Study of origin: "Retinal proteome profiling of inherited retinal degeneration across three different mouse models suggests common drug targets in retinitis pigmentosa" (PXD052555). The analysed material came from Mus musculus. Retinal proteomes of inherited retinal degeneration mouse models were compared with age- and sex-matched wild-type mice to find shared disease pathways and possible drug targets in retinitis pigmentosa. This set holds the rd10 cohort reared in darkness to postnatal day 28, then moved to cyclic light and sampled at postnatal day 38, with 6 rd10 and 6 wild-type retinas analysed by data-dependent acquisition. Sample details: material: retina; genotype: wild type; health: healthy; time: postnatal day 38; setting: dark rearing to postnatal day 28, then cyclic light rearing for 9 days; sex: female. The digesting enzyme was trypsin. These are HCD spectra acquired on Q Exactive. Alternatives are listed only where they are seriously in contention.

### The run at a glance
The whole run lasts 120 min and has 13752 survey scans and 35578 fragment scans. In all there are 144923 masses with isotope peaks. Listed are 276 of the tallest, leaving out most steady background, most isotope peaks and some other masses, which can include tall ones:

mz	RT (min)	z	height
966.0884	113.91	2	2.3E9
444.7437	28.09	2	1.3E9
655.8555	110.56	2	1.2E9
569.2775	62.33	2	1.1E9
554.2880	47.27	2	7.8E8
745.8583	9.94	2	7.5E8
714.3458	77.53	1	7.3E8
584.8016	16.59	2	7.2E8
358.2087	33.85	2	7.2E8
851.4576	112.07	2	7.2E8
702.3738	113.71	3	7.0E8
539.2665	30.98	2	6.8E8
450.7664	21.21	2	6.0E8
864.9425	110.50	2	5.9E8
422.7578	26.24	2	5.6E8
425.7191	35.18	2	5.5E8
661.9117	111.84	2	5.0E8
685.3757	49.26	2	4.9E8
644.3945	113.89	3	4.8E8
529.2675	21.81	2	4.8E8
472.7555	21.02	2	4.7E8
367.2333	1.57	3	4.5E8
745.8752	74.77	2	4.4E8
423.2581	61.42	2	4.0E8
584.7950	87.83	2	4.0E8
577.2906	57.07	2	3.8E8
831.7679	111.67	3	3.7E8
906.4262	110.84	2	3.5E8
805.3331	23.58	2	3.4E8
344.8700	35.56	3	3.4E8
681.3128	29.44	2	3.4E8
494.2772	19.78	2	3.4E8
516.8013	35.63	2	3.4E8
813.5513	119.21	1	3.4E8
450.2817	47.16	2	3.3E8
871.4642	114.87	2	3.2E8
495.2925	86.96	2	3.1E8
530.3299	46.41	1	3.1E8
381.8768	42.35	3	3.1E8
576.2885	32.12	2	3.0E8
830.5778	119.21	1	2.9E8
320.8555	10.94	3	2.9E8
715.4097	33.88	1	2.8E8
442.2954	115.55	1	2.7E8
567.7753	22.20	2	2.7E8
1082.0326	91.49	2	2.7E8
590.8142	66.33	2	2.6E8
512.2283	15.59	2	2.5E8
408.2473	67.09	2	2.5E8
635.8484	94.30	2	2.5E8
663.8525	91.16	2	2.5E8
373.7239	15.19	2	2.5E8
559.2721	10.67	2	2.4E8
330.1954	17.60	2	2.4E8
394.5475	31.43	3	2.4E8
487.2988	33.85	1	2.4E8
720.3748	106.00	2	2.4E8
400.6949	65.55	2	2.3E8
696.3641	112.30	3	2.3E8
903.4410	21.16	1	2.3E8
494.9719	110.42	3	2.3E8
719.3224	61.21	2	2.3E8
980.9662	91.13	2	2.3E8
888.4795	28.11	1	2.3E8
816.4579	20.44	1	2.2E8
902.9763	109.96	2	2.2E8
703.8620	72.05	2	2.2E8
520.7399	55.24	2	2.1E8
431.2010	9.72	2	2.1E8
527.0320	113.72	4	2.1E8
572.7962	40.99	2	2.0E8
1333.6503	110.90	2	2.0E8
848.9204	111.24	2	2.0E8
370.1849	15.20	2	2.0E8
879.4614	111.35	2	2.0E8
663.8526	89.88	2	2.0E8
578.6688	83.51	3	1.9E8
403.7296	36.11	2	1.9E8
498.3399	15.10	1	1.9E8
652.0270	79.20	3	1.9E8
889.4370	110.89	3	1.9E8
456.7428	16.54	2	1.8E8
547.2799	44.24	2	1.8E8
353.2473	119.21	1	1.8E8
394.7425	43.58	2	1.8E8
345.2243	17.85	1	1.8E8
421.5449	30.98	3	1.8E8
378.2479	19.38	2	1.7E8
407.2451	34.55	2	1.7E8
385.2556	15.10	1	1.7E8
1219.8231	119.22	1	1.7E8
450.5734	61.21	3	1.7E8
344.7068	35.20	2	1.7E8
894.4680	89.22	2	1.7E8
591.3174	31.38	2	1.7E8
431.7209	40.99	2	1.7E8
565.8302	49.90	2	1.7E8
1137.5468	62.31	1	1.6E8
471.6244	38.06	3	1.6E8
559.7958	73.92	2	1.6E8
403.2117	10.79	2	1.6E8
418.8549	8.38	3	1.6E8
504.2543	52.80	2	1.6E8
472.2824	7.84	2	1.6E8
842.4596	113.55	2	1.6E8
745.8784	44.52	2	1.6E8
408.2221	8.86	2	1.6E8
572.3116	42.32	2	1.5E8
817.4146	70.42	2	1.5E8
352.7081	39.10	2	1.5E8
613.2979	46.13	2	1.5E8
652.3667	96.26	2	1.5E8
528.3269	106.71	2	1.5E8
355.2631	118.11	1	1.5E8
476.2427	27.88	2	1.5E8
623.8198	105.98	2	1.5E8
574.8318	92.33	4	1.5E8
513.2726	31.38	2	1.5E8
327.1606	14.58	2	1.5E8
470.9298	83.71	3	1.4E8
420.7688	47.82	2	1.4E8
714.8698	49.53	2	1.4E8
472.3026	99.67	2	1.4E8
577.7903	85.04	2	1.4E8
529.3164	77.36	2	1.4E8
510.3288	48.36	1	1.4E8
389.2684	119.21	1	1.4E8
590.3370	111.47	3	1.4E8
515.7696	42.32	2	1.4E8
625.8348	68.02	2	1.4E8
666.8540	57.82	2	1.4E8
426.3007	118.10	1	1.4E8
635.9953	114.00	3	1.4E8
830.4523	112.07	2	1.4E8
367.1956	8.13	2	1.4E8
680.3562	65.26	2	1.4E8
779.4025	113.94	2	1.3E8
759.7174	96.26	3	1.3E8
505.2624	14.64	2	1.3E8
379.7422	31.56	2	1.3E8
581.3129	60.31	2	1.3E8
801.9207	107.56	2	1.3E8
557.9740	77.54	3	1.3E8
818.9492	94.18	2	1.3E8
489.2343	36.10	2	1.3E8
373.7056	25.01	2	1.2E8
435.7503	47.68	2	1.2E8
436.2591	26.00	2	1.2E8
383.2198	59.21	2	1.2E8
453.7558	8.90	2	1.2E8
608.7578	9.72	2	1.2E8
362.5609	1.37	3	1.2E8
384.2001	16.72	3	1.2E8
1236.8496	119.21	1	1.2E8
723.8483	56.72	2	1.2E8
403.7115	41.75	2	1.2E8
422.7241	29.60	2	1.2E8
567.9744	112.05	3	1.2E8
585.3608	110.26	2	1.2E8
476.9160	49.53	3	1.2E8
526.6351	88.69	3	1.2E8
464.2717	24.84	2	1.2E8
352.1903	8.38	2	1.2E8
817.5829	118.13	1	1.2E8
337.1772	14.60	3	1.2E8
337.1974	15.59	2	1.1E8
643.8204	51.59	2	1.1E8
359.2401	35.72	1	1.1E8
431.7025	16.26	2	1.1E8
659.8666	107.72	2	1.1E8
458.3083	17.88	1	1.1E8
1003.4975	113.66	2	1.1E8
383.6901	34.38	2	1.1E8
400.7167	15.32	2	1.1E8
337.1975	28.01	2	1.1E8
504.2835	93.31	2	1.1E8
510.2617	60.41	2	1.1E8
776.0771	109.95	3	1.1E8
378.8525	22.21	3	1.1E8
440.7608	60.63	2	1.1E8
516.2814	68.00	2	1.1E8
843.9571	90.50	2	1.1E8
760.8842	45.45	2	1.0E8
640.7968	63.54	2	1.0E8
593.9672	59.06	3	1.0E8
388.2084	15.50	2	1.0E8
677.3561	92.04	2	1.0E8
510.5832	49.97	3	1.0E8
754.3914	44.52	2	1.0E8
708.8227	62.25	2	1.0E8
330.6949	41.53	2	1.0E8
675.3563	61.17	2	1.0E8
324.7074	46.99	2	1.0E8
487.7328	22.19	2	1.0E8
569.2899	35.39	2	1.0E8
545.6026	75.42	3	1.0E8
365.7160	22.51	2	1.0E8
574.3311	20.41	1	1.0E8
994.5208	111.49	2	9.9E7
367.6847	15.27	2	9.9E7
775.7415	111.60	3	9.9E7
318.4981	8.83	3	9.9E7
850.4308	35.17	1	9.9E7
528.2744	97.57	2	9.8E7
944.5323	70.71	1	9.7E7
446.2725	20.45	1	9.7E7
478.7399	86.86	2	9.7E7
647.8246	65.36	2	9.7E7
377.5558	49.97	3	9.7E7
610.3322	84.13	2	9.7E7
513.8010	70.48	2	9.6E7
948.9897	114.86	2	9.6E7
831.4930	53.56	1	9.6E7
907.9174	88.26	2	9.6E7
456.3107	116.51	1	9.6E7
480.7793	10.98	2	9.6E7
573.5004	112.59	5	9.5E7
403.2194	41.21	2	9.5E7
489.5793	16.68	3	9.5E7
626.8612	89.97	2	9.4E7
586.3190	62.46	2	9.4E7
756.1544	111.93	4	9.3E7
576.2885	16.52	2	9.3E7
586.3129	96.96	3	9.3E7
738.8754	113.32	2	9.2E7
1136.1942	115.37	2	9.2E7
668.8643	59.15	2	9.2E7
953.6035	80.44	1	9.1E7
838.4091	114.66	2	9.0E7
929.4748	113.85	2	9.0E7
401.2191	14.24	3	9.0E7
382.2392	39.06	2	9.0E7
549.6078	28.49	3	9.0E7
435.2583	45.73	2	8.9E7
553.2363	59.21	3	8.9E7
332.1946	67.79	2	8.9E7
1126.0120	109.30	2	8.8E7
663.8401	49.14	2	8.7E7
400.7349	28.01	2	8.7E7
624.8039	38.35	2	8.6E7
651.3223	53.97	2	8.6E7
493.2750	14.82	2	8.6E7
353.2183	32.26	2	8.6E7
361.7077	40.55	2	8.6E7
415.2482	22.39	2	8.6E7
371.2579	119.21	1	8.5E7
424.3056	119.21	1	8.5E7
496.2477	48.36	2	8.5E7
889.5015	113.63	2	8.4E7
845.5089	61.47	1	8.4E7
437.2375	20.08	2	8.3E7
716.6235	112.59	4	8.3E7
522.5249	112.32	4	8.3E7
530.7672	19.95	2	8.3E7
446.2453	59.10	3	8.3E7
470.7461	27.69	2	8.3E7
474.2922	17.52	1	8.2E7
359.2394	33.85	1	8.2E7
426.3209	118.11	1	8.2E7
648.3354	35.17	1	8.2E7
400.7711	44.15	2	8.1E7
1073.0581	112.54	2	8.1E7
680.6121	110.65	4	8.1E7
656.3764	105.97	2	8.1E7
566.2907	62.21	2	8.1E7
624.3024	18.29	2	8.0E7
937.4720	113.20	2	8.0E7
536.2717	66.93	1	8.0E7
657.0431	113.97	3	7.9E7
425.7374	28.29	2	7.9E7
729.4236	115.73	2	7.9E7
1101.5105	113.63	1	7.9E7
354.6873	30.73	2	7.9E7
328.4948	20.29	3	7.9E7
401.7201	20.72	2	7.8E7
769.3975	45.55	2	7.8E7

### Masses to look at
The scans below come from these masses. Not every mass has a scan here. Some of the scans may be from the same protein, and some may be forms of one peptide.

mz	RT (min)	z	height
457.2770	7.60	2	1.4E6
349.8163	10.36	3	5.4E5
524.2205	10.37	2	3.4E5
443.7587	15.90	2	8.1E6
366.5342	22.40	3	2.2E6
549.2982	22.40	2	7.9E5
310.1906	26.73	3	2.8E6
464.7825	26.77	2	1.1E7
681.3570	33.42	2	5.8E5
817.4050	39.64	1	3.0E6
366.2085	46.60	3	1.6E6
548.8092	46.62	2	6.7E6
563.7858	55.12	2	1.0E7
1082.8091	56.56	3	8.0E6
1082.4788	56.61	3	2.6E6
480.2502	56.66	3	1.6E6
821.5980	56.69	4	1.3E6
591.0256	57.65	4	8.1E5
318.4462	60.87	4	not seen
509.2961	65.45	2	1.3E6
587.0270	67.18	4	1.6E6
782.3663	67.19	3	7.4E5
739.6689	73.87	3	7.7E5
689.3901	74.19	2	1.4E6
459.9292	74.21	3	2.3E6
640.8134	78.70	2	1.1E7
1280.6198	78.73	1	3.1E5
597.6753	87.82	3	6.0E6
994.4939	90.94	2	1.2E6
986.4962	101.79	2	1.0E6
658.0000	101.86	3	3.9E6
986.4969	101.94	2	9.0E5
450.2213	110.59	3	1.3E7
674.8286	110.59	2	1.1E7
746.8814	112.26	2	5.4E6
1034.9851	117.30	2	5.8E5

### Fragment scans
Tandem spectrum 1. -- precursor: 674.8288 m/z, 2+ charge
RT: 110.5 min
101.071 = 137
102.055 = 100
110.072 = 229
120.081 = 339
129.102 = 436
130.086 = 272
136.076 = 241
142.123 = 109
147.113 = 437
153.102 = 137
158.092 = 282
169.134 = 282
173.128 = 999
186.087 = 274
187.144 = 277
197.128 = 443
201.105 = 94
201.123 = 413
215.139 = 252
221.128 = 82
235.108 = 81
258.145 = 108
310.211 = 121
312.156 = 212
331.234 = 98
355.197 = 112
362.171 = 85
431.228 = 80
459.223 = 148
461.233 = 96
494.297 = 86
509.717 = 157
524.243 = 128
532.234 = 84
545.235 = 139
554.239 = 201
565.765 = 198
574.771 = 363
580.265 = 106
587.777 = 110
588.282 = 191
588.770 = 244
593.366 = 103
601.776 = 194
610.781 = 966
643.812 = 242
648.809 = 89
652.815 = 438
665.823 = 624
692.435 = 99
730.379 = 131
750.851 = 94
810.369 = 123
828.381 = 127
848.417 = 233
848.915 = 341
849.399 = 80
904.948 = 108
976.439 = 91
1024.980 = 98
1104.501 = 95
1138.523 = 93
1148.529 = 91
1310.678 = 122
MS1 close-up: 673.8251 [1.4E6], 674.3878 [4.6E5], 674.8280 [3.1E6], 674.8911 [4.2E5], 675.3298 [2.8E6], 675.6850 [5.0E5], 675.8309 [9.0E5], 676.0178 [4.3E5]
What each peak is:
mz,ion
147.113,y1
331.234,y3
494.297,y4
593.366,y5
692.435,y6
524.243,y9++
1148.529,y10
574.771,y10++
201.123,b2
129.102,y1-H2O
130.086,y1-NH3
828.381,y7-NH3
565.765,y10-H2O++
355.197,b4-H2O
173.128,a2
665.823,precursor-H2O++
136.076,imm. Y
Proposed peptides: {"TVTAMDVVYALK + a calcium ion in place of two protons (+37.947 Da) (site open)": "90%"}

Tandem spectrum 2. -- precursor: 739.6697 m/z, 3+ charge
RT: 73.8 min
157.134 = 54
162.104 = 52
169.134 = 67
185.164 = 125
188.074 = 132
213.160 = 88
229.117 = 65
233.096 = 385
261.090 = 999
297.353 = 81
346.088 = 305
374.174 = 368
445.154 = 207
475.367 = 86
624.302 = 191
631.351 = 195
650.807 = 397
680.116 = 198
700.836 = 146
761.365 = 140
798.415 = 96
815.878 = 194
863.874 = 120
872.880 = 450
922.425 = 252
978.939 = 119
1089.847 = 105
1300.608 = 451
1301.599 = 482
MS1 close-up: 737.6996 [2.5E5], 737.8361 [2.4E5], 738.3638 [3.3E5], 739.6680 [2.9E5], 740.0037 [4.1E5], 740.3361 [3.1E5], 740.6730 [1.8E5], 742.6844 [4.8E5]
What each peak is:
mz,ion
624.302,y5
761.365,y6
1300.608,y11
650.807,y11++
872.880,y15++
922.425,y16++
261.090,b2
374.174,b3
863.874,y15-H2O++
233.096,a2
185.164,int. IV-CO
213.160,int. IV
346.088,int. DDD
445.154,int. VDDD
Proposed peptides: {"MEIVDDDVPSFHAHGYQEK": "90%"}

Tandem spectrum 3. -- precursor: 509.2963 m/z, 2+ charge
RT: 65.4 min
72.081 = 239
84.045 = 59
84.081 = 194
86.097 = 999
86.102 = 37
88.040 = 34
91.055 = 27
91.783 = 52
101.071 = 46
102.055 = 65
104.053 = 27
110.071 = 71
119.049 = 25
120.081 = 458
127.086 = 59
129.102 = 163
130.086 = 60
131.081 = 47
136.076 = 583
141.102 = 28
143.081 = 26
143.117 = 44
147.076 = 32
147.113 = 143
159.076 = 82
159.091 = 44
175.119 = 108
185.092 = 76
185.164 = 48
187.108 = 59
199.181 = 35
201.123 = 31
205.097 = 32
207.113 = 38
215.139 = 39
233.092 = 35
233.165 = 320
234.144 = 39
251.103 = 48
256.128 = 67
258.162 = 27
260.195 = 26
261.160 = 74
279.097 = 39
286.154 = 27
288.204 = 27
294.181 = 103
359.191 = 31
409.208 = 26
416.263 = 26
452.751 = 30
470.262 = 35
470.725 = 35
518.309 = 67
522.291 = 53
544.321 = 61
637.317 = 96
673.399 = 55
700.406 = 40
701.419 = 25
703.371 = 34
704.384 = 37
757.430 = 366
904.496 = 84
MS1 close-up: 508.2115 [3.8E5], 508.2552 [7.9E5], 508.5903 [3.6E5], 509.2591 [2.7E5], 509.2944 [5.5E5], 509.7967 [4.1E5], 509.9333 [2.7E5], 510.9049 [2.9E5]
What each peak is:
mz,ion
175.119,y1
288.204,y2
416.263,y3
544.321,y4
700.406,y6
757.430,y7
904.496,y8
452.751,y8++
261.160,b2
233.165,a2
205.097,int. FG
72.081,imm. V
84.045,imm. Q-NH3
86.097,imm. L/I
101.071,imm. Q
120.081,imm. F
Proposed peptides: {"IFGGVQQLR": "99%"}

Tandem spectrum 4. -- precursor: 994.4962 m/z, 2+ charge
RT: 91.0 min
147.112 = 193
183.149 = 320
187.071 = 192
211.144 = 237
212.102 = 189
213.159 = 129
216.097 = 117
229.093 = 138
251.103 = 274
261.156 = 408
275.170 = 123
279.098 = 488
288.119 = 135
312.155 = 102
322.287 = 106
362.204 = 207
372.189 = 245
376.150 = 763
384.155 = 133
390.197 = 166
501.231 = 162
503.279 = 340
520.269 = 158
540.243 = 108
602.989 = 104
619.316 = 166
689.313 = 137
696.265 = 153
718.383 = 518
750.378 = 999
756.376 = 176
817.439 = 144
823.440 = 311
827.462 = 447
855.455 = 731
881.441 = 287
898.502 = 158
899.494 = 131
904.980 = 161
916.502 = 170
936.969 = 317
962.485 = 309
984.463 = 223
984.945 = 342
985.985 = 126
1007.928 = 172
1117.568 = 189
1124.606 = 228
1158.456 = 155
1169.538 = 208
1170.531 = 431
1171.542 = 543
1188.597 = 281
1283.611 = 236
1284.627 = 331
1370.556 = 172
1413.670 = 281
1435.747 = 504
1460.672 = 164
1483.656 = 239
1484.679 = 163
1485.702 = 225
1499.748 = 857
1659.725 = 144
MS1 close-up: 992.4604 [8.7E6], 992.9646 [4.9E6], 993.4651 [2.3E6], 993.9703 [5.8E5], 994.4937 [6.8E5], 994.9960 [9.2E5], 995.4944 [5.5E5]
What each peak is:
mz,ion
147.112,y1
275.170,y2
362.204,y3
520.269,y5
881.441,y8
1117.568,y10
1188.597,y11
1499.748,y14
750.378,y14++
855.455,y16++
936.969,y17++
279.098,b2
376.150,b3
817.439,y8-CH4SO
916.502,y9-CH4SO
962.485,y9-H2O
1124.606,y11-CH4SO
1435.747,y14-CH4SO
718.383,y14-CH4SO++
904.980,y17-CH4SO++
251.103,a2
985.985,precursor-NH3++
312.155,int. PDV
619.316,int. PDVAHV
Proposed peptides: {"DYPLPDVAHVTM[+15.9949]LSASQK": "99%"}

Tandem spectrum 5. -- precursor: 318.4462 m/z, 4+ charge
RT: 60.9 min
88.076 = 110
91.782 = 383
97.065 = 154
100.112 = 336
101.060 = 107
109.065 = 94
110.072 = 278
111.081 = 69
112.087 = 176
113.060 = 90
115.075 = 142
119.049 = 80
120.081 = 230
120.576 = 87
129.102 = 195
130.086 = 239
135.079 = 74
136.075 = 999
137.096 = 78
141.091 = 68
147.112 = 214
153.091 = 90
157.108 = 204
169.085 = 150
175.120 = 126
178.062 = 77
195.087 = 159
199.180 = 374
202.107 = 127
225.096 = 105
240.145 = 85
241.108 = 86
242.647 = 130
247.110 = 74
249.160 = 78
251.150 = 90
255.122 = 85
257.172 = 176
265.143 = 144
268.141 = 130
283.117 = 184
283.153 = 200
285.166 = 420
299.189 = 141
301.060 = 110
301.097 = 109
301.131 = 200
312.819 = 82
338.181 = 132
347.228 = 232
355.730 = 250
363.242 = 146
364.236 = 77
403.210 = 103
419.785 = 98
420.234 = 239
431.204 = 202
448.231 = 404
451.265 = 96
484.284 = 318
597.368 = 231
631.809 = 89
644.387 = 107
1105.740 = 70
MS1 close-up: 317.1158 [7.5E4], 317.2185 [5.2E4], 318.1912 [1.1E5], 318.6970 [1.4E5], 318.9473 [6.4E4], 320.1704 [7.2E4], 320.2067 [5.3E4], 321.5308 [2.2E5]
What each peak is:
mz,ion
147.112,y1
347.228,y3
484.284,y4
242.647,y4++
597.368,y5
299.189,y5++
355.730,y6++
285.166,b2
448.231,b3
129.102,y1-H2O
130.086,y1-NH3
268.141,b2-NH3
431.204,b3-NH3
257.172,a2
420.234,a3
225.096,int. HS
251.150,int. LH
338.181,int. LHS
364.236,int. LLH
451.265,int. LLHS
110.072,imm. H
112.087,imm. R-NH3
136.075,imm. Y
Proposed peptides: {"RQYLLLHSLK": "99%"}

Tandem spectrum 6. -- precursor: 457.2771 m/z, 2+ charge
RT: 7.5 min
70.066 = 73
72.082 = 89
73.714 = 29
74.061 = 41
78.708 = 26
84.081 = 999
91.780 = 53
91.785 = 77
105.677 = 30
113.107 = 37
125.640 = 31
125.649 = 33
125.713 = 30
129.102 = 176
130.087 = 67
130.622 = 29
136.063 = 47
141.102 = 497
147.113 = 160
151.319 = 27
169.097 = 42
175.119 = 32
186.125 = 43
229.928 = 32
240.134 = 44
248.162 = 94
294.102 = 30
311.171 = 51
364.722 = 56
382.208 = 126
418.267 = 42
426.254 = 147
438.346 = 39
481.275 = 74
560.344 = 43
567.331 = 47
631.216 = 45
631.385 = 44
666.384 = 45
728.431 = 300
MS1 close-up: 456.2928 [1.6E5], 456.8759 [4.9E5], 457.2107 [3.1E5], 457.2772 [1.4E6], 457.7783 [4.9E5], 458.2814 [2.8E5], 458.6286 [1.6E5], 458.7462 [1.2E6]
What each peak is:
mz,ion
147.113,y1
248.162,y2
418.267,y4
560.344,y6
631.385,y7
728.431,y8
364.722,y8++
186.125,b1
567.331,b6
666.384,b7
129.102,y1-H2O
130.087,y1-NH3
240.134,b5-NH3++
311.171,int. PAAA
382.208,int. PAAAA
70.066,imm. P
72.082,imm. V
74.061,imm. T
84.081,imm. K-NH3
Proposed peptides: {"[+57.0215]-KPAAAAVTK": "90%"}

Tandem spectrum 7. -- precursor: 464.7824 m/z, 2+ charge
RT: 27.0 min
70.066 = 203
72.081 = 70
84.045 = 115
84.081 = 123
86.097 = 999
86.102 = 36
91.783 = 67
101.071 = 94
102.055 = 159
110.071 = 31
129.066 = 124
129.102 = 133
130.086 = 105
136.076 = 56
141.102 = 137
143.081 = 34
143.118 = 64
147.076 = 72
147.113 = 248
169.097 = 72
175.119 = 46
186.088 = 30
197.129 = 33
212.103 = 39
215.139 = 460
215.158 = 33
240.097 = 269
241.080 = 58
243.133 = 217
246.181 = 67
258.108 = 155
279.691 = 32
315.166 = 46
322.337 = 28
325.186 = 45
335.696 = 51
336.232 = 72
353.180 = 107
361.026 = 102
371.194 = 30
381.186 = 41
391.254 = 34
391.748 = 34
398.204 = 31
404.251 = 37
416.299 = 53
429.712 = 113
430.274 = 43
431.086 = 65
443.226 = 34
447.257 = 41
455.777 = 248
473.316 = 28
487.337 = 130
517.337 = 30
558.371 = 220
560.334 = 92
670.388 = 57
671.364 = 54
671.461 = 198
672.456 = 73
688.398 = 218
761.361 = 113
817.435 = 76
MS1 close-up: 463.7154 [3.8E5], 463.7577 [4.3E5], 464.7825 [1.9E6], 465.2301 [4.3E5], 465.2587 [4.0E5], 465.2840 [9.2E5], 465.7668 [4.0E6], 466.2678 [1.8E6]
What each peak is:
mz,ion
147.113,y1
416.299,y3
487.337,y4
558.371,y5
279.691,y5++
671.461,y6
336.232,y6++
258.108,b2
371.194,b3
129.102,y1-H2O
130.086,y1-NH3
391.748,y7-NH3++
240.097,b2-H2O
241.080,b2-NH3
353.180,b3-H2O
102.055,a1
455.777,precursor-H2O++
143.081,int. AA
84.045,imm. E-H2O
84.081,imm. K-NH3
86.097,imm. L/I
101.071,imm. Q
Proposed peptides: {"EQLAALRK": "99%"}

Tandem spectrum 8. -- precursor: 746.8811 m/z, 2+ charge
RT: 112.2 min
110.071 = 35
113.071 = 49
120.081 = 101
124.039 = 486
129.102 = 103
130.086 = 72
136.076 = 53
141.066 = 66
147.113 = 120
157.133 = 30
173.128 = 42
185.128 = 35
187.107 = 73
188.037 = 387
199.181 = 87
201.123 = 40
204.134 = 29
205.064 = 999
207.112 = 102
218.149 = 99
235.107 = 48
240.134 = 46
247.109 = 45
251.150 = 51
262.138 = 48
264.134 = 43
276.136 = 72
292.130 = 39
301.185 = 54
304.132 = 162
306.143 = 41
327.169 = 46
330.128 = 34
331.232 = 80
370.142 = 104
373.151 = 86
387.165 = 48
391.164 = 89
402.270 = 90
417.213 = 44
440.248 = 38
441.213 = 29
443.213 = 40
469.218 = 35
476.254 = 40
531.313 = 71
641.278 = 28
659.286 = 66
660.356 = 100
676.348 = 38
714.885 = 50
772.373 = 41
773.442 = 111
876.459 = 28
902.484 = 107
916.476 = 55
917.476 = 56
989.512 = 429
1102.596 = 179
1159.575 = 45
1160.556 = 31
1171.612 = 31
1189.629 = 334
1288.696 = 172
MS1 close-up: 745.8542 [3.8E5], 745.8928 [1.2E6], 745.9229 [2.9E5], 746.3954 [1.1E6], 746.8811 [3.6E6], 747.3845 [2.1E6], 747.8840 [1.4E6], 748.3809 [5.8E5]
What each peak is:
mz,ion
147.113,y1
218.149,y2
331.232,y3
402.270,y4
531.313,y5
660.356,y6
773.442,y7
902.484,y8
989.512,y9
1102.596,y10
1189.629,y11
1288.696,y12
205.064,b2
304.132,b3
391.164,b4
129.102,y1-H2O
130.086,y1-NH3
201.123,y2-NH3
1171.612,y11-H2O
141.066,b2-CH4SO
240.134,b3-CH4SO
373.151,b4-H2O
440.248,b5-CH4SO
276.136,a3
714.885,precursor-CH4SO++
157.133,int. AL-CO
185.128,int. AL
187.107,int. VS
247.109,int. M[+15.9949]V
330.128,int. EEA
443.213,int. IEEA
Proposed peptides: {"GM[+15.9949]VSLSEIEEALAK": "99%"}

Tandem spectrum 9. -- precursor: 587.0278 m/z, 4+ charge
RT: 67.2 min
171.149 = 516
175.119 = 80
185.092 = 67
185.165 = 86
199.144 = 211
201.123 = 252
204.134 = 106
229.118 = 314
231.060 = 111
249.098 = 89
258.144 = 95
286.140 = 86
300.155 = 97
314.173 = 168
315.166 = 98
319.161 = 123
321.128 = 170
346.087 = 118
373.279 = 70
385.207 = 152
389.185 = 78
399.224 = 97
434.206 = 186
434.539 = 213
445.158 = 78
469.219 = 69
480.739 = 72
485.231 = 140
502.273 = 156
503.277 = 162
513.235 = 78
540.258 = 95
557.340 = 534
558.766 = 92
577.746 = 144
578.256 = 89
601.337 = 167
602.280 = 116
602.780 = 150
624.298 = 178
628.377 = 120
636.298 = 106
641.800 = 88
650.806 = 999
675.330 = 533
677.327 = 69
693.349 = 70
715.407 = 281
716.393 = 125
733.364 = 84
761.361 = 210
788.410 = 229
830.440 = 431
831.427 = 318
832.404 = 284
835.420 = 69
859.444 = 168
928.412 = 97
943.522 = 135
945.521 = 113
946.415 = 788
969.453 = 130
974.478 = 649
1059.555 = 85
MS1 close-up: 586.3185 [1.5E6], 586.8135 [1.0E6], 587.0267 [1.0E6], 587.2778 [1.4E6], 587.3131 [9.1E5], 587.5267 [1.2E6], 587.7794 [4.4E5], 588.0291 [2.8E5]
Against scan 2, the neutral mass is about 128.09 Da heavier. The peaks in common include scan 2's y5, y6 and y11++. Shifted by that mass: that scan's b2 to 389.185 (b3 here), b3 to 502.273 (b4 here).
What each peak is:
mz,ion
624.298,y5
761.361,y6
969.453,y8
485.231,y8++
558.766,y9++
602.280,y10++
650.806,y11++
434.206,y11+++
389.185,b3
502.273,b4
601.337,b5
946.415,b8
258.144,y2-H2O
641.800,y11-H2O++
928.412,b8-H2O
346.087,int. DDD
445.158,int. VDDD
469.219,int. PSFH
540.258,int. PSFHA
434.539,y11+++ 13C
602.780,y10++ 13C
Proposed peptides: {"KMEIVDDDVPSFHAHGYQEK": "99%"}
Probably mixed in: LDIDSAPITAR (2+), giving y1 175.119, b2 229.118, y5 557.340, y6 628.377, y7 715.407, y8 830.440, y9 943.522

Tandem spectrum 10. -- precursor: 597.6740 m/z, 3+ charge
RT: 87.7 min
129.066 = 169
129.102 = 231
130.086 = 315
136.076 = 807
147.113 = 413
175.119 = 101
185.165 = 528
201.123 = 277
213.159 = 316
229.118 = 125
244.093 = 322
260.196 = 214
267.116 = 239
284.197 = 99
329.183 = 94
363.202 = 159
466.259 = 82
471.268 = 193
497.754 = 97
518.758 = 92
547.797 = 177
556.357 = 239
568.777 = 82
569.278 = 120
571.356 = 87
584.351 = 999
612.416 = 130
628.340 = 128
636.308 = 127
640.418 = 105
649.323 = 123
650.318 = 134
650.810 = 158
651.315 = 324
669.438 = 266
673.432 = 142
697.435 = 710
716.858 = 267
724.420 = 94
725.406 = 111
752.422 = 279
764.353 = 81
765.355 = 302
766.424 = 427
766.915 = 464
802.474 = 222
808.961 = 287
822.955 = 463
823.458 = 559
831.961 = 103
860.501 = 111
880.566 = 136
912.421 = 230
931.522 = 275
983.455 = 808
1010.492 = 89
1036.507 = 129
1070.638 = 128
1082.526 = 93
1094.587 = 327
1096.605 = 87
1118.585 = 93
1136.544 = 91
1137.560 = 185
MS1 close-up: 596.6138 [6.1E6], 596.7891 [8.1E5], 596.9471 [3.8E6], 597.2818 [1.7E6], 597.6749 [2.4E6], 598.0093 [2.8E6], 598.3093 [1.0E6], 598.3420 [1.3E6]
What each peak is:
mz,ion
147.113,y1
260.196,y2
673.432,y6
802.474,y7
931.522,y8
466.259,y8++
1094.587,y9
547.797,y9++
471.268,b4
584.351,b5
697.435,b6
860.501,b7
1118.585,b9
766.424,b13++
822.955,b14++
129.102,y1-H2O
130.086,y1-NH3
556.357,a5
669.438,a6
284.197,int. GLI
136.076,imm. Y
823.458,b14++ 13C
Proposed peptides: {"[+57.0215]-RISGLIYEETRGVLK": "60%"}

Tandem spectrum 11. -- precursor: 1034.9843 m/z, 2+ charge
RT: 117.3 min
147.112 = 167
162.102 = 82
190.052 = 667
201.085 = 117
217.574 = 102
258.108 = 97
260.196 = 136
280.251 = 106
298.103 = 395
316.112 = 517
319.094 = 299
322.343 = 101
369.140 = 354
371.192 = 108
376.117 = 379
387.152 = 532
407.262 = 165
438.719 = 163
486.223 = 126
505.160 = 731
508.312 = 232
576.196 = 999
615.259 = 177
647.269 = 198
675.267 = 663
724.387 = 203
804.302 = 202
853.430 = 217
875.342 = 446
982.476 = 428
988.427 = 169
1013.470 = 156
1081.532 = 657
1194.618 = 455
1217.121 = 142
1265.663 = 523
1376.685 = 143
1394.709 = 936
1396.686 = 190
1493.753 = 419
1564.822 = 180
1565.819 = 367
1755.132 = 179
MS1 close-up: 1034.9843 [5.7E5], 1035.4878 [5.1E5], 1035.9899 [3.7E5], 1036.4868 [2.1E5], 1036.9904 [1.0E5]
What each peak is:
mz,ion
147.112,y1
260.196,y2
407.262,y3
508.312,y4
724.387,y6
853.430,y7
982.476,y8
1081.532,y9
1194.618,y10
1265.663,y11
1394.709,y12
1493.753,y13
1564.822,y14
190.052,b1
319.094,b2
376.117,b3
505.160,b4
576.196,b5
675.267,b6
804.302,b7
875.342,b8
988.427,b9
1376.685,y12-H2O
647.269,a6
201.085,int. EA
258.108,int. GEA
298.103,int. EGE-H2O
316.112,int. EGE
371.192,int. AVEA
387.152,int. EGEA
Proposed peptides: {"[+42.0106]-M[+15.9949]EGEAVEAIVEESETFIK": "99%"}

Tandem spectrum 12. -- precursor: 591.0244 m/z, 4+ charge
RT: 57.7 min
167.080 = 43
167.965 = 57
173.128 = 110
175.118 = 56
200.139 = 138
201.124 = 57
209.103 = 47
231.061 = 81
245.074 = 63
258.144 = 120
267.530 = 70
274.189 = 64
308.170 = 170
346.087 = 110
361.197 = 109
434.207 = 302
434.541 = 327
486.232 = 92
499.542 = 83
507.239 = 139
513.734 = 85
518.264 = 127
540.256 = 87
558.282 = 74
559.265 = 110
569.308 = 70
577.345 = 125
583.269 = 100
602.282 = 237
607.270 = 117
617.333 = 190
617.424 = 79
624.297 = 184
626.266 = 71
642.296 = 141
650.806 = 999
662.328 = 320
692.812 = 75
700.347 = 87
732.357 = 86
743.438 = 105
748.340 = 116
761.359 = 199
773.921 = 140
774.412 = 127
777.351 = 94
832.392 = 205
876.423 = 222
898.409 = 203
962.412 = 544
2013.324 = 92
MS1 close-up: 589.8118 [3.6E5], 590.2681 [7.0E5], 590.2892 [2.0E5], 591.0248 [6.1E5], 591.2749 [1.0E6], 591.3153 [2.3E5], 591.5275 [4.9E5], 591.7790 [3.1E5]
Against scan 9, the neutral mass is about 15.99 Da heavier. Shared peaks include scan 9's y5, y6, y10++, y11++ and y11+++. Shifted by that mass: that scan's b4 to 518.264, b5 to 617.333, b8 to 962.412.
What each peak is:
mz,ion
624.297,y5
761.359,y6
832.392,y7
602.282,y10++
650.806,y11++
434.207,y11+++
700.347,y12++
518.264,b4
617.333,b5
732.357,b6
962.412,b8
258.144,y2-H2O
607.270,y5-NH3
642.296,y11-NH3++
898.409,b8-CH4SO
209.103,int. HA
231.061,int. DD
346.087,int. DDD
540.256,int. PSFHA
434.541,y11+++ 13C
Proposed peptides: {"KM[+15.9949]EIVDDDVPSFHAHGYQEK": "90%"}

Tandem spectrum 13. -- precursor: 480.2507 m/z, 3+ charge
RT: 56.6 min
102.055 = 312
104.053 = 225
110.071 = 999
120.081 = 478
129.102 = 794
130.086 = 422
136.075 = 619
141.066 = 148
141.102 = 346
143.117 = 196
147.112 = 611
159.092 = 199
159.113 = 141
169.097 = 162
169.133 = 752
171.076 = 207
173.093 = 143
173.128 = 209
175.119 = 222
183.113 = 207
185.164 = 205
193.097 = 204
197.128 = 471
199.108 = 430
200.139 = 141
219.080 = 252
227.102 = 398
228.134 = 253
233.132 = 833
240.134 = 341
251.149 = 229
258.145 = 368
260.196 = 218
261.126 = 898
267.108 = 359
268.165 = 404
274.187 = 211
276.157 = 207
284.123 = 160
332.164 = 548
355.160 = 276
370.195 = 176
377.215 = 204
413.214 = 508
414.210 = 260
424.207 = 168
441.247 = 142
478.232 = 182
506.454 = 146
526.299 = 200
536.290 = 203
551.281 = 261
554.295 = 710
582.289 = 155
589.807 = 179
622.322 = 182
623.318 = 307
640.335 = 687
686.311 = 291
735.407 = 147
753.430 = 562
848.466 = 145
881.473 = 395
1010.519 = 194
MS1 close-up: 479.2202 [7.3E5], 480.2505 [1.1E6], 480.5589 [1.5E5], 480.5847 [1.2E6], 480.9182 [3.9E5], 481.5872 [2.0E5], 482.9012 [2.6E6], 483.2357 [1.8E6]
What each peak is:
mz,ion
147.112,y1
276.157,y2
413.214,y3
526.299,y4
640.335,y5
753.430,y6
377.215,y6++
881.473,y8
441.247,y8++
1010.519,y9
554.295,y10++
589.807,y11++
261.126,b2
332.164,b3
686.311,b7
582.289,b11++
129.102,y1-H2O
130.086,y1-NH3
258.145,y2-H2O
622.322,y5-H2O
623.318,y5-NH3
735.407,y6-H2O
197.128,b2-CH4SO
268.165,b3-CH4SO
551.281,b6-CH4SO
233.132,a2
141.102,int. AP-CO
169.097,int. AP
199.108,int. PE-CO
200.139,int. LN-CO
227.102,int. PE
228.134,int. LN
251.149,int. IH
267.108,int. HE
284.123,int. PEG
355.160,int. APEG
102.055,imm. E
104.053,imm. M
110.071,imm. H
Proposed peptides: {"M[+15.9949]LAPEGALNIHEK": "99%"}

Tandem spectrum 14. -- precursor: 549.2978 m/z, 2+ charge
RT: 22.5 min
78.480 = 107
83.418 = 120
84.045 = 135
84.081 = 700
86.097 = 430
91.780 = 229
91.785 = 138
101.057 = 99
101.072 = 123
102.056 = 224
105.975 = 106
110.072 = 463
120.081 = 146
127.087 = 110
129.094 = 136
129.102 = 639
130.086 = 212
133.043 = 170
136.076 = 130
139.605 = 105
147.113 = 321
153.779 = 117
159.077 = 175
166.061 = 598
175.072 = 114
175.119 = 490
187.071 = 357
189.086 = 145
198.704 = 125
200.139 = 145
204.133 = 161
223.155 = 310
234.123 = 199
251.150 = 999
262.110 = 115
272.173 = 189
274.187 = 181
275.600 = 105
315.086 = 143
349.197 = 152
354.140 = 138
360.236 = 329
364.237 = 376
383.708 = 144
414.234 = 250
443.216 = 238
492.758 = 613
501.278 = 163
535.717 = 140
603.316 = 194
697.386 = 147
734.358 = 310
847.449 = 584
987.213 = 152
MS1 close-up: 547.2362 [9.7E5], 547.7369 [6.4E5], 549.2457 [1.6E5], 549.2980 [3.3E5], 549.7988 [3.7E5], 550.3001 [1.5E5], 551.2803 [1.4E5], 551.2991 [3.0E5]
What each peak is:
mz,ion
175.119,y1
360.236,y3
603.316,y5
734.358,y6
847.449,y7
492.758,y8++
251.150,b2
364.237,b3
223.155,a2
84.045,imm. Q-NH3
84.081,imm. K-NH3
86.097,imm. L/I
101.072,imm. Q
110.072,imm. H
Proposed peptides: {"IHLMQN[+0.9840]GKR": "95%"}

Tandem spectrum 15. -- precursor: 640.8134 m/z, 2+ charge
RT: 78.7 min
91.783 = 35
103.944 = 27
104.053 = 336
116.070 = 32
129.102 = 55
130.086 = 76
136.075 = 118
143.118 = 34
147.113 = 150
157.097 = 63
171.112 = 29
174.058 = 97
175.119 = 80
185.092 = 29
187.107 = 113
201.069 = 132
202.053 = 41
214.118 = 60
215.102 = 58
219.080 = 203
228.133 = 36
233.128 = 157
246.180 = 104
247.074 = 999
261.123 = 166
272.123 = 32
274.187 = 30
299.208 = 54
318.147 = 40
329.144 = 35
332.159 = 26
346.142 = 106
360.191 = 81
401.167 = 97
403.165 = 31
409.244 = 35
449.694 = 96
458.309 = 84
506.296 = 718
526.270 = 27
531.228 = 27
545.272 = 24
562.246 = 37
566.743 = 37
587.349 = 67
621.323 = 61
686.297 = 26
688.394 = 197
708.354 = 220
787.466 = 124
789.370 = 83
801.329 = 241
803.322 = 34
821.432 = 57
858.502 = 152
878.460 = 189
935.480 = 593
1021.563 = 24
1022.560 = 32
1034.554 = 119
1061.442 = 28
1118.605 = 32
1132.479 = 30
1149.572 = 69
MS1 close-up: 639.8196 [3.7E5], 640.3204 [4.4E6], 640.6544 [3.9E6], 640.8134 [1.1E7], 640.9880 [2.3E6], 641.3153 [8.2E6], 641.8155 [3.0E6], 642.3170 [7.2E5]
What each peak is:
mz,ion
147.113,y1
246.180,y2
409.244,y3
506.296,y4
621.323,y5
708.354,y6
821.432,y7
878.460,y8
935.480,y9
1034.554,y10
1149.572,y11
247.074,b2
346.142,b3
403.165,b4
129.102,y1-H2O
130.086,y1-NH3
219.080,a2
318.147,a3
143.118,int. GL-CO
157.097,int. VG
171.112,int. GL
187.107,int. DV-CO
214.118,int. VGG
215.102,int. DV
228.133,int. GGL
233.128,int. PY-CO
261.123,int. PY
272.123,int. DVG
329.144,int. DVGG
360.191,int. PYV
104.053,imm. M
136.075,imm. Y
Proposed peptides: {"MDVGGLSDPYVK": "99%"}
Probably mixed in: RPSANC[+57.0215]DPYAVTEAIVR (3+), giving y1 175.119, y2 274.187, y4 458.309, b5 526.270, y5 587.349, y6 688.394, y7 787.466, b7 801.329, y8 858.502, y9 1021.563, b9 1061.442, b10 1132.479

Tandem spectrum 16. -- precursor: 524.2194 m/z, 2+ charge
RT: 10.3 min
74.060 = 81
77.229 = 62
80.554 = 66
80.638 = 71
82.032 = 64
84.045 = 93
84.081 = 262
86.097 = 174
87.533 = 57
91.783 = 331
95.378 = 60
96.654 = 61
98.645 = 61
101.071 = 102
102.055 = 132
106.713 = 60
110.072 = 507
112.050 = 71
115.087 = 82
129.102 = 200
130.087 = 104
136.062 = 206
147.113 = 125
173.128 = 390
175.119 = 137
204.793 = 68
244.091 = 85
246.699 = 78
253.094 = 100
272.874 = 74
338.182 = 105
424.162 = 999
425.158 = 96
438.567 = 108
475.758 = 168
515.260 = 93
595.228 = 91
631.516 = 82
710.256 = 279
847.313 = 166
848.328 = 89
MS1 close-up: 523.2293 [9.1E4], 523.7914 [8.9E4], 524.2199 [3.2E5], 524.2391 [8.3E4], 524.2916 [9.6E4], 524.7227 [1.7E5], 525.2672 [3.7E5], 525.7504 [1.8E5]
What each peak is:
mz,ion
175.119,y1
595.228,y4
710.256,y5
847.313,y6
424.162,y6++
338.182,b3
74.060,a1
173.128,a2
253.094,int. HD
84.045,imm. E-H2O
102.055,imm. E
110.072,imm. H
Proposed peptides: {"TVHDEC[+57.0215]MR": "95%"}

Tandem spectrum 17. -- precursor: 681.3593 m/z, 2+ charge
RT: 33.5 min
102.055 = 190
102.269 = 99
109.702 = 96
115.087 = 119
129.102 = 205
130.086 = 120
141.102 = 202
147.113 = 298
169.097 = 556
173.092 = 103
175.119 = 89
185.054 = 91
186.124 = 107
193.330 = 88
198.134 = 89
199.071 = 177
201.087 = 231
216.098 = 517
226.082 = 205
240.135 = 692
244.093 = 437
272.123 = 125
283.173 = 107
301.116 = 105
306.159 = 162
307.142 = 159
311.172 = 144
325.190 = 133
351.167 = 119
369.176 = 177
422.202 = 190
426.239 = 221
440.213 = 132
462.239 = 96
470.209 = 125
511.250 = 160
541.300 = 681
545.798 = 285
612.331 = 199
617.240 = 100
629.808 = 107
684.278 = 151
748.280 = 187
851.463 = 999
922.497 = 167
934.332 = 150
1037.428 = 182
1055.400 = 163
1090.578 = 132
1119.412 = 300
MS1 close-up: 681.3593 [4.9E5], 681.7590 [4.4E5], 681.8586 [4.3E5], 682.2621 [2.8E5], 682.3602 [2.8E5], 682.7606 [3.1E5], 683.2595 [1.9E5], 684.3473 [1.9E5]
What each peak is:
mz,ion
147.113,y1
541.300,y5
612.331,y6
851.463,y9
426.239,y9++
922.497,y10
1090.578,y12
545.798,y12++
201.087,b2
272.123,b3
369.176,b4
440.213,b5
511.250,b6
129.102,y1-H2O
130.086,y1-NH3
351.167,b4-H2O
422.202,b5-H2O
102.055,a1
173.092,a2
141.102,int. AP-CO
169.097,int. AP
240.135,int. AAP
311.172,int. AAPA
Proposed peptides: {"EAAPAAPAAAPPAEK": "99%"}

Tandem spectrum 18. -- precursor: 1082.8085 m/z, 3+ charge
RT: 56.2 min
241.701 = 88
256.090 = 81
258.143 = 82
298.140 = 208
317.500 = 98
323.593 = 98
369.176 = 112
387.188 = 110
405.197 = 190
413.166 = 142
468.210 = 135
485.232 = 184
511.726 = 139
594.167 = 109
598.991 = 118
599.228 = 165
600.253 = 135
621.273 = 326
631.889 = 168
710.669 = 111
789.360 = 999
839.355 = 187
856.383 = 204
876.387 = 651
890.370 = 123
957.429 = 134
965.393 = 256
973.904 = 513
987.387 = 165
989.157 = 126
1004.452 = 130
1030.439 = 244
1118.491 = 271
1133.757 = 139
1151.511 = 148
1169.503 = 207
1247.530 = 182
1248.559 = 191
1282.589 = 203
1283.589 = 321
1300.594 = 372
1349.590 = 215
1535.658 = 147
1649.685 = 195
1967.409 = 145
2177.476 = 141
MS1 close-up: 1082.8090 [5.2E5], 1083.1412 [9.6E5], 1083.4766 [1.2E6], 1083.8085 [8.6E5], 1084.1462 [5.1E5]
What each peak is:
mz,ion
405.197,y3
621.273,y5
789.360,y7
876.387,y8
1004.452,y9
1118.491,y10
1247.530,y11
1649.685,y15
973.904,y18++
1030.439,y19++
485.232,b5
600.253,b6
856.383,b8
957.429,b9
1300.594,b12
258.143,y2-H2O
387.188,y3-H2O
965.393,y18-NH3++
468.210,b5-NH3
839.355,b8-NH3
1169.503,b11-H2O
1282.589,b12-H2O
1283.589,b12-NH3
298.140,int. PAE
413.166,int. PAEN[+0.9840]
599.228,int. PAEN[+0.9840]GE
Proposed peptides: {"QADVADQQTTELPAEN[+0.9840]GETENQSPASEEEK": "90%"}

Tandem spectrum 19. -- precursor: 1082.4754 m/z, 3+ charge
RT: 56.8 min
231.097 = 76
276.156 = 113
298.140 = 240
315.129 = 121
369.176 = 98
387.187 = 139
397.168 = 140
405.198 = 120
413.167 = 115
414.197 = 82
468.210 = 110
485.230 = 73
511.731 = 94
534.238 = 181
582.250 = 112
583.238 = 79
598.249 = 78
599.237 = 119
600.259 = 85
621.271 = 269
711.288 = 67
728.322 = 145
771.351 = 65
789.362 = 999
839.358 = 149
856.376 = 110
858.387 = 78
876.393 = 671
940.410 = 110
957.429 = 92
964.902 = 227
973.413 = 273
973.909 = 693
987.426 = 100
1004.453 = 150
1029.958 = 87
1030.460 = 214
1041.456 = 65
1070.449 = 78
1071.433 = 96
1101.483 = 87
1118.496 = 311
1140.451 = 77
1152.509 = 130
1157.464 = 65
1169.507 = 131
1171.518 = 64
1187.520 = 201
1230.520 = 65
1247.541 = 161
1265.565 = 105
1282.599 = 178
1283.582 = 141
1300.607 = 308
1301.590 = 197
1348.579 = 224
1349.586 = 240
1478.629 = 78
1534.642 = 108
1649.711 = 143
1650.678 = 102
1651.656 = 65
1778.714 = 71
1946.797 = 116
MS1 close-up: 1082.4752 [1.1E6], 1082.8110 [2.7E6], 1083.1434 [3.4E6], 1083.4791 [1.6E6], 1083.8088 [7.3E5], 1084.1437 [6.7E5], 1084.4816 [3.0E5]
Compared with scan 18, the neutral mass is about 1.00 Da lighter. Shared peaks include scan 18's b12, y3, y5, y7, y8, y9, y10 and y11. Shifted by that mass, divided by the ion's charge: scan 18's y18++ to 973.413, y19++ to 1029.958.
What each peak is:
mz,ion
276.156,y2
405.198,y3
534.238,y4
621.271,y5
789.362,y7
876.393,y8
1004.453,y9
1118.496,y10
1247.541,y11
1348.579,y12
1534.642,y14
973.413,y18++
1029.958,y19++
315.129,b3
414.197,b4
485.230,b5
600.259,b6
728.322,b7
856.376,b8
957.429,b9
1187.520,b11
1300.607,b12
387.187,y3-H2O
771.351,y7-H2O
858.387,y8-H2O
987.426,y9-NH3
1101.483,y10-NH3
1230.520,y11-NH3
964.902,y18-NH3++
397.168,b4-NH3
468.210,b5-NH3
582.250,b6-H2O
583.238,b6-NH3
711.288,b7-NH3
839.358,b8-NH3
940.410,b9-NH3
1041.456,b10-NH3
1169.507,b11-H2O
1282.599,b12-H2O
1283.582,b12-NH3
231.097,int. TE
298.140,int. PAE
598.249,int. PAENGE
1349.586,y12 13C
Proposed peptides: {"QADVADQQTTELPAENGETENQSPASEEEK": "99%"}

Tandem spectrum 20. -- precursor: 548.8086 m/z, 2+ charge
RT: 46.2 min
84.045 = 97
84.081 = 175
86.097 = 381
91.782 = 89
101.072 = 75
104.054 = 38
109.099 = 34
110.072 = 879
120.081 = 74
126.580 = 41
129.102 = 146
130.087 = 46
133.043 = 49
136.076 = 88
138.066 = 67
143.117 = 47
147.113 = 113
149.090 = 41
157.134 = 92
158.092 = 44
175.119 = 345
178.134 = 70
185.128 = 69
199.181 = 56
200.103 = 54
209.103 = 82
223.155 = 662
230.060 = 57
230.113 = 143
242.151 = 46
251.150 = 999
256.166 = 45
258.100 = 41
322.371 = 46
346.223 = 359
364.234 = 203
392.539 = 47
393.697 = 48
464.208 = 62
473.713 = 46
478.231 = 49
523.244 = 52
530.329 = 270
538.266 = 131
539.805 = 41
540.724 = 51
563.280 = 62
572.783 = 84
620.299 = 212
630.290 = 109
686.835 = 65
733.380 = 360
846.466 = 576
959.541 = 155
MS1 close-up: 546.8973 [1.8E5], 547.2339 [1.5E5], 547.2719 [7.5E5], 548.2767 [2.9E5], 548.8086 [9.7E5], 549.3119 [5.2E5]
What each peak is:
mz,ion
175.119,y1
464.208,y4
563.280,y5
620.299,y6
733.380,y7
846.466,y8
959.541,y9
251.150,b2
364.234,b3
158.092,y1-NH3
346.223,b3-H2O
223.155,a2
539.805,precursor-H2O++
86.097,imm. L/I
110.072,imm. H
Proposed peptides: {"HLIIGVSSDR": "99%"}

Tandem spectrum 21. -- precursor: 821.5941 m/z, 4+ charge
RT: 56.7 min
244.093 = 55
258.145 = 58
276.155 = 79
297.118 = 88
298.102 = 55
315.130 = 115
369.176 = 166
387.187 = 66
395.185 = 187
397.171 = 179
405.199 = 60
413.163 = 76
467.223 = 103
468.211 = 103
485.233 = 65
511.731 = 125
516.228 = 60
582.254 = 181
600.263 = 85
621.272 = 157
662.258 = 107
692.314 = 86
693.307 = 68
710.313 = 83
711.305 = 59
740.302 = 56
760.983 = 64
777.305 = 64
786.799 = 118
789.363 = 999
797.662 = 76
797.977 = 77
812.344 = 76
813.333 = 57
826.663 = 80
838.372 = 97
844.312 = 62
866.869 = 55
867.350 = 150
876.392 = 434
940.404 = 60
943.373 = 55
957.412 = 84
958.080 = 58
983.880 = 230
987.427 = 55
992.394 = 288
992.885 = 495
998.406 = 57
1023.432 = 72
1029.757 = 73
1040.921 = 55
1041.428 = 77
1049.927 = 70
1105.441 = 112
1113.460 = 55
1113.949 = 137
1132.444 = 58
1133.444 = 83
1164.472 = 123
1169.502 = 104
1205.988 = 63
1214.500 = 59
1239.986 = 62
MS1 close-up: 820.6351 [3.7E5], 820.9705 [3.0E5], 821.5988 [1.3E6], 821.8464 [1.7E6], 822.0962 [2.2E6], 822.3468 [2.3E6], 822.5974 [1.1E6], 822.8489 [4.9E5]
What each peak is:
mz,ion
276.155,y2
405.199,y3
621.272,y5
692.314,y6
789.363,y7
395.185,y7++
876.392,y8
786.799,y14++
992.394,y18++
1113.460,y20++
1214.500,y22++
315.130,b3
485.233,b5
600.263,b6
258.145,y2-H2O
387.187,y3-H2O
516.228,y4-H2O
987.427,y9-NH3
983.880,y18-NH3++
1205.988,y22-NH3++
297.118,b3-H2O
298.102,b3-NH3
397.171,b4-NH3
467.223,b5-H2O
468.211,b5-NH3
582.254,b6-H2O
710.313,b7-H2O
711.305,b7-NH3
838.372,b8-H2O
940.404,b9-NH3
1169.502,b11-H2O
244.093,int. DQ
Proposed peptides: {"QADVADQQTTELPAENGETENQSPASEEEK, carrying a calcium ion in place of two protons (+37.947 Da) at an undetermined site": "40%"}

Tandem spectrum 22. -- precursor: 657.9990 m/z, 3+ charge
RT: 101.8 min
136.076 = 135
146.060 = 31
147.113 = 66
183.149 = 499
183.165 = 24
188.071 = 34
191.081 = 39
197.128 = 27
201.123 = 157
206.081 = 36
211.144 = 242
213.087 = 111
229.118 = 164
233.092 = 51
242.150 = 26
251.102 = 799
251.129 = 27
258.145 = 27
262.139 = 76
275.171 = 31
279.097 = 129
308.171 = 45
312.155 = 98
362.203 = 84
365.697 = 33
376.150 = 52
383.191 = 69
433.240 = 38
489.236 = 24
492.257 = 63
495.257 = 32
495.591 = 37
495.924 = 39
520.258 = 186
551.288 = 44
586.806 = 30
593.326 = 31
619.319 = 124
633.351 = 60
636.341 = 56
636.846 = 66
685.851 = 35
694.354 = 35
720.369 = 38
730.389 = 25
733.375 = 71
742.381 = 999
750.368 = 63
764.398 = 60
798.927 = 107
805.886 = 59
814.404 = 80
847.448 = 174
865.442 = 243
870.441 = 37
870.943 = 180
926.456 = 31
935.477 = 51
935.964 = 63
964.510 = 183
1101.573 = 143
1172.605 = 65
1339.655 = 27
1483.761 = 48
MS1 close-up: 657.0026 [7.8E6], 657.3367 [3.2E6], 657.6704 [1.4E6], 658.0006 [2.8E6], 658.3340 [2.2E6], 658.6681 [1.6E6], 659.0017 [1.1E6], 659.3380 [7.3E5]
Against scan 4, this peptide measures about 16.00 Da lighter. The peaks in common include scan 4's b2, b3, y1, y2 and y3. Moved by the same mass, divided by the ion's charge: scan 4's y8 to 865.442, y10 to 1101.573, y11 to 1172.605, y14 to 1483.761, y14++ to 742.381.
What each peak is:
mz,ion
147.113,y1
275.171,y2
362.203,y3
433.240,y4
633.351,y6
764.398,y7
865.442,y8
964.510,y9
1101.573,y10
551.288,y10++
1172.605,y11
586.806,y11++
636.341,y12++
1483.761,y14
742.381,y14++
798.927,y15++
847.448,y16++
279.097,b2
376.150,b3
489.236,b4
805.886,b15++
258.145,y2-NH3
733.375,y14-H2O++
251.102,a2
183.149,int. PL-CO
201.123,int. VT
211.144,int. PL
213.087,int. PD
308.171,int. VAH
312.155,int. PDV
383.191,int. PDVA
593.326,int. PLPDVA
619.319,int. PDVAHV
136.076,imm. Y
636.846,y12++ 13C
Proposed peptides: {"DYPLPDVAHVTMLSASQK": "99%"}

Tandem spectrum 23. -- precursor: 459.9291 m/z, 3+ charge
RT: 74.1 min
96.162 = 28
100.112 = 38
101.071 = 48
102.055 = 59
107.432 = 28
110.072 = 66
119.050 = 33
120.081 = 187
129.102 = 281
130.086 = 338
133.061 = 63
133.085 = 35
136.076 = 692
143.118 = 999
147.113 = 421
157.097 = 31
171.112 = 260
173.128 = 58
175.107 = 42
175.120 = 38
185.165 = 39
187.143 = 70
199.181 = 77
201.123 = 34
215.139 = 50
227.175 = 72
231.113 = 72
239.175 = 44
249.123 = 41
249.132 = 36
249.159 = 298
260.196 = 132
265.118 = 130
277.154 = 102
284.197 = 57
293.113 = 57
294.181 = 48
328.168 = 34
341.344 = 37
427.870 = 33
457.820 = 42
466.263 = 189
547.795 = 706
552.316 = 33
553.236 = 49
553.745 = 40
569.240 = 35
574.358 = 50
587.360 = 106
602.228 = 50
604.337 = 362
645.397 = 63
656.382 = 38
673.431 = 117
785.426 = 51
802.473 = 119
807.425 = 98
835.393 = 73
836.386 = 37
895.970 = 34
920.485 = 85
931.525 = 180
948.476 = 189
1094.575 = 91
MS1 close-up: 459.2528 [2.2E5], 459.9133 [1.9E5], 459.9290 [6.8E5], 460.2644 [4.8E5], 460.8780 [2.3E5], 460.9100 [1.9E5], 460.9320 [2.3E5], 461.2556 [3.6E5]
What each peak is:
mz,ion
147.113,y1
260.196,y2
673.431,y6
802.473,y7
931.525,y8
466.263,y8++
1094.575,y9
547.795,y9++
604.337,y10++
171.112,b2
284.197,b3
129.102,y1-H2O
130.086,y1-NH3
143.118,a2
157.097,int. GV
199.181,int. LI-CO
227.175,int. LI
249.159,int. IY-CO
265.118,int. YE-CO
277.154,int. IY
293.113,int. YE
102.055,imm. E
136.076,imm. Y
Proposed peptides: {"GLIYEETRGVLK": "99%"}

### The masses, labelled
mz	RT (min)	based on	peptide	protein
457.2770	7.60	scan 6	[+57.0215]-KPAAAAVTK	H1-2
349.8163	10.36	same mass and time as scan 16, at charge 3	TVHDEC[+57.0215]MR	Dgke
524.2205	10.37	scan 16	TVHDEC[+57.0215]MR	Dgke
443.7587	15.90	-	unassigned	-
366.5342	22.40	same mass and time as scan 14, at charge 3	IHLMQN[+0.9840]GKR	Syt1 (or a close relative)
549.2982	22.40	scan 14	IHLMQN[+0.9840]GKR	Syt1 (or a close relative)
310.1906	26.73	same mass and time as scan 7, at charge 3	EQLAALRK	Atp5if1
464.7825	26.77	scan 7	EQLAALRK	Atp5if1
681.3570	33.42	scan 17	EAAPAAPAAAPPAEK	H1-2
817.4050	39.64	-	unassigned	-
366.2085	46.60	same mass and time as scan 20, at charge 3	HLIIGVSSDR	Atp5f1c
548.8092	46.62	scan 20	HLIIGVSSDR	Atp5f1c
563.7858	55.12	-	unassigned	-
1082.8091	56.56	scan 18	QADVADQQTTELPAEN[+0.9840]GETENQSPASEEEK	Hmgn1
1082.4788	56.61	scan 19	QADVADQQTTELPAENGETENQSPASEEEK	Hmgn1
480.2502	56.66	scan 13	M[+15.9949]LAPEGALNIHEK	Pitpna
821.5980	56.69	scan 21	QADVADQQTTELPAENGETENQSPASEEEK with a calcium ion in place of two protons (+37.947 Da) (unlocalised) (only a guess)	Hmgn1, if the peptide is right
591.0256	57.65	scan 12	KM[+15.9949]EIVDDDVPSFHAHGYQEK	Crybb2
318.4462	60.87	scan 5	RQYLLLHSLK	Cand1
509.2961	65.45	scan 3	IFGGVQQLR	Cacna2d2
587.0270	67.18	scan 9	KMEIVDDDVPSFHAHGYQEK	Crybb2
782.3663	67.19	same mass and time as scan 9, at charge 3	KMEIVDDDVPSFHAHGYQEK	Crybb2
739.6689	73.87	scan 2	MEIVDDDVPSFHAHGYQEK	Crybb2
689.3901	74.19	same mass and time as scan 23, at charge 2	GLIYEETRGVLK	H4c1
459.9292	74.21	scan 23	GLIYEETRGVLK	H4c1
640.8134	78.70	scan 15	MDVGGLSDPYVK	Syt1 (or a close relative)
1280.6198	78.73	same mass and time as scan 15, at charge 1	MDVGGLSDPYVK	Syt1 (or a close relative)
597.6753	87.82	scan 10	[+57.0215]-RISGLIYEETRGVLK (uncertain)	H4c1, if the peptide is right
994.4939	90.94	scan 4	DYPLPDVAHVTM[+15.9949]LSASQK	Cox4i1
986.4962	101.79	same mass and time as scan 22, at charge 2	DYPLPDVAHVTMLSASQK	Cox4i1
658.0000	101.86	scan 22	DYPLPDVAHVTMLSASQK	Cox4i1
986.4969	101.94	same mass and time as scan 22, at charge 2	DYPLPDVAHVTMLSASQK	Cox4i1
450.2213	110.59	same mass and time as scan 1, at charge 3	TVTAMDVVYALK and a calcium ion in place of two protons (+37.947 Da), position not fixed by the fragments	H4c1
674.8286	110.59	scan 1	TVTAMDVVYALK with a calcium ion in place of two protons (+37.947 Da); the site is not settled	H4c1
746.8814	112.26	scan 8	GM[+15.9949]VSLSEIEEALAK	Map4
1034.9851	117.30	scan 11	[+42.0106]-M[+15.9949]EGEAVEAIVEESETFIK	Ctcf

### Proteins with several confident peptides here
- Scans 1 and 23: 2 peptides of Histone H4 (H4c1, P62806). These scans cover residues 49-60 and 81-92 of its 103 residues. Scan 10 may belong here too.
- Scans 2, 9 and 12: 2 peptides of Beta-crystallin B2 (Crybb2, P62696). These scans cover residues 121-140 of its 205 residues.
- Scans 6 and 17: 2 peptides of Histone H1.2 (H1-2, P15864). These scans cover residues 3-17 and 160-168 of its 212 residues.
- Scans 14 and 15: 2 peptides of Synaptotagmin-1 (Syt1, P46096). These scans cover residues 302-322 of its 421 residues. Each could also come from a close relative.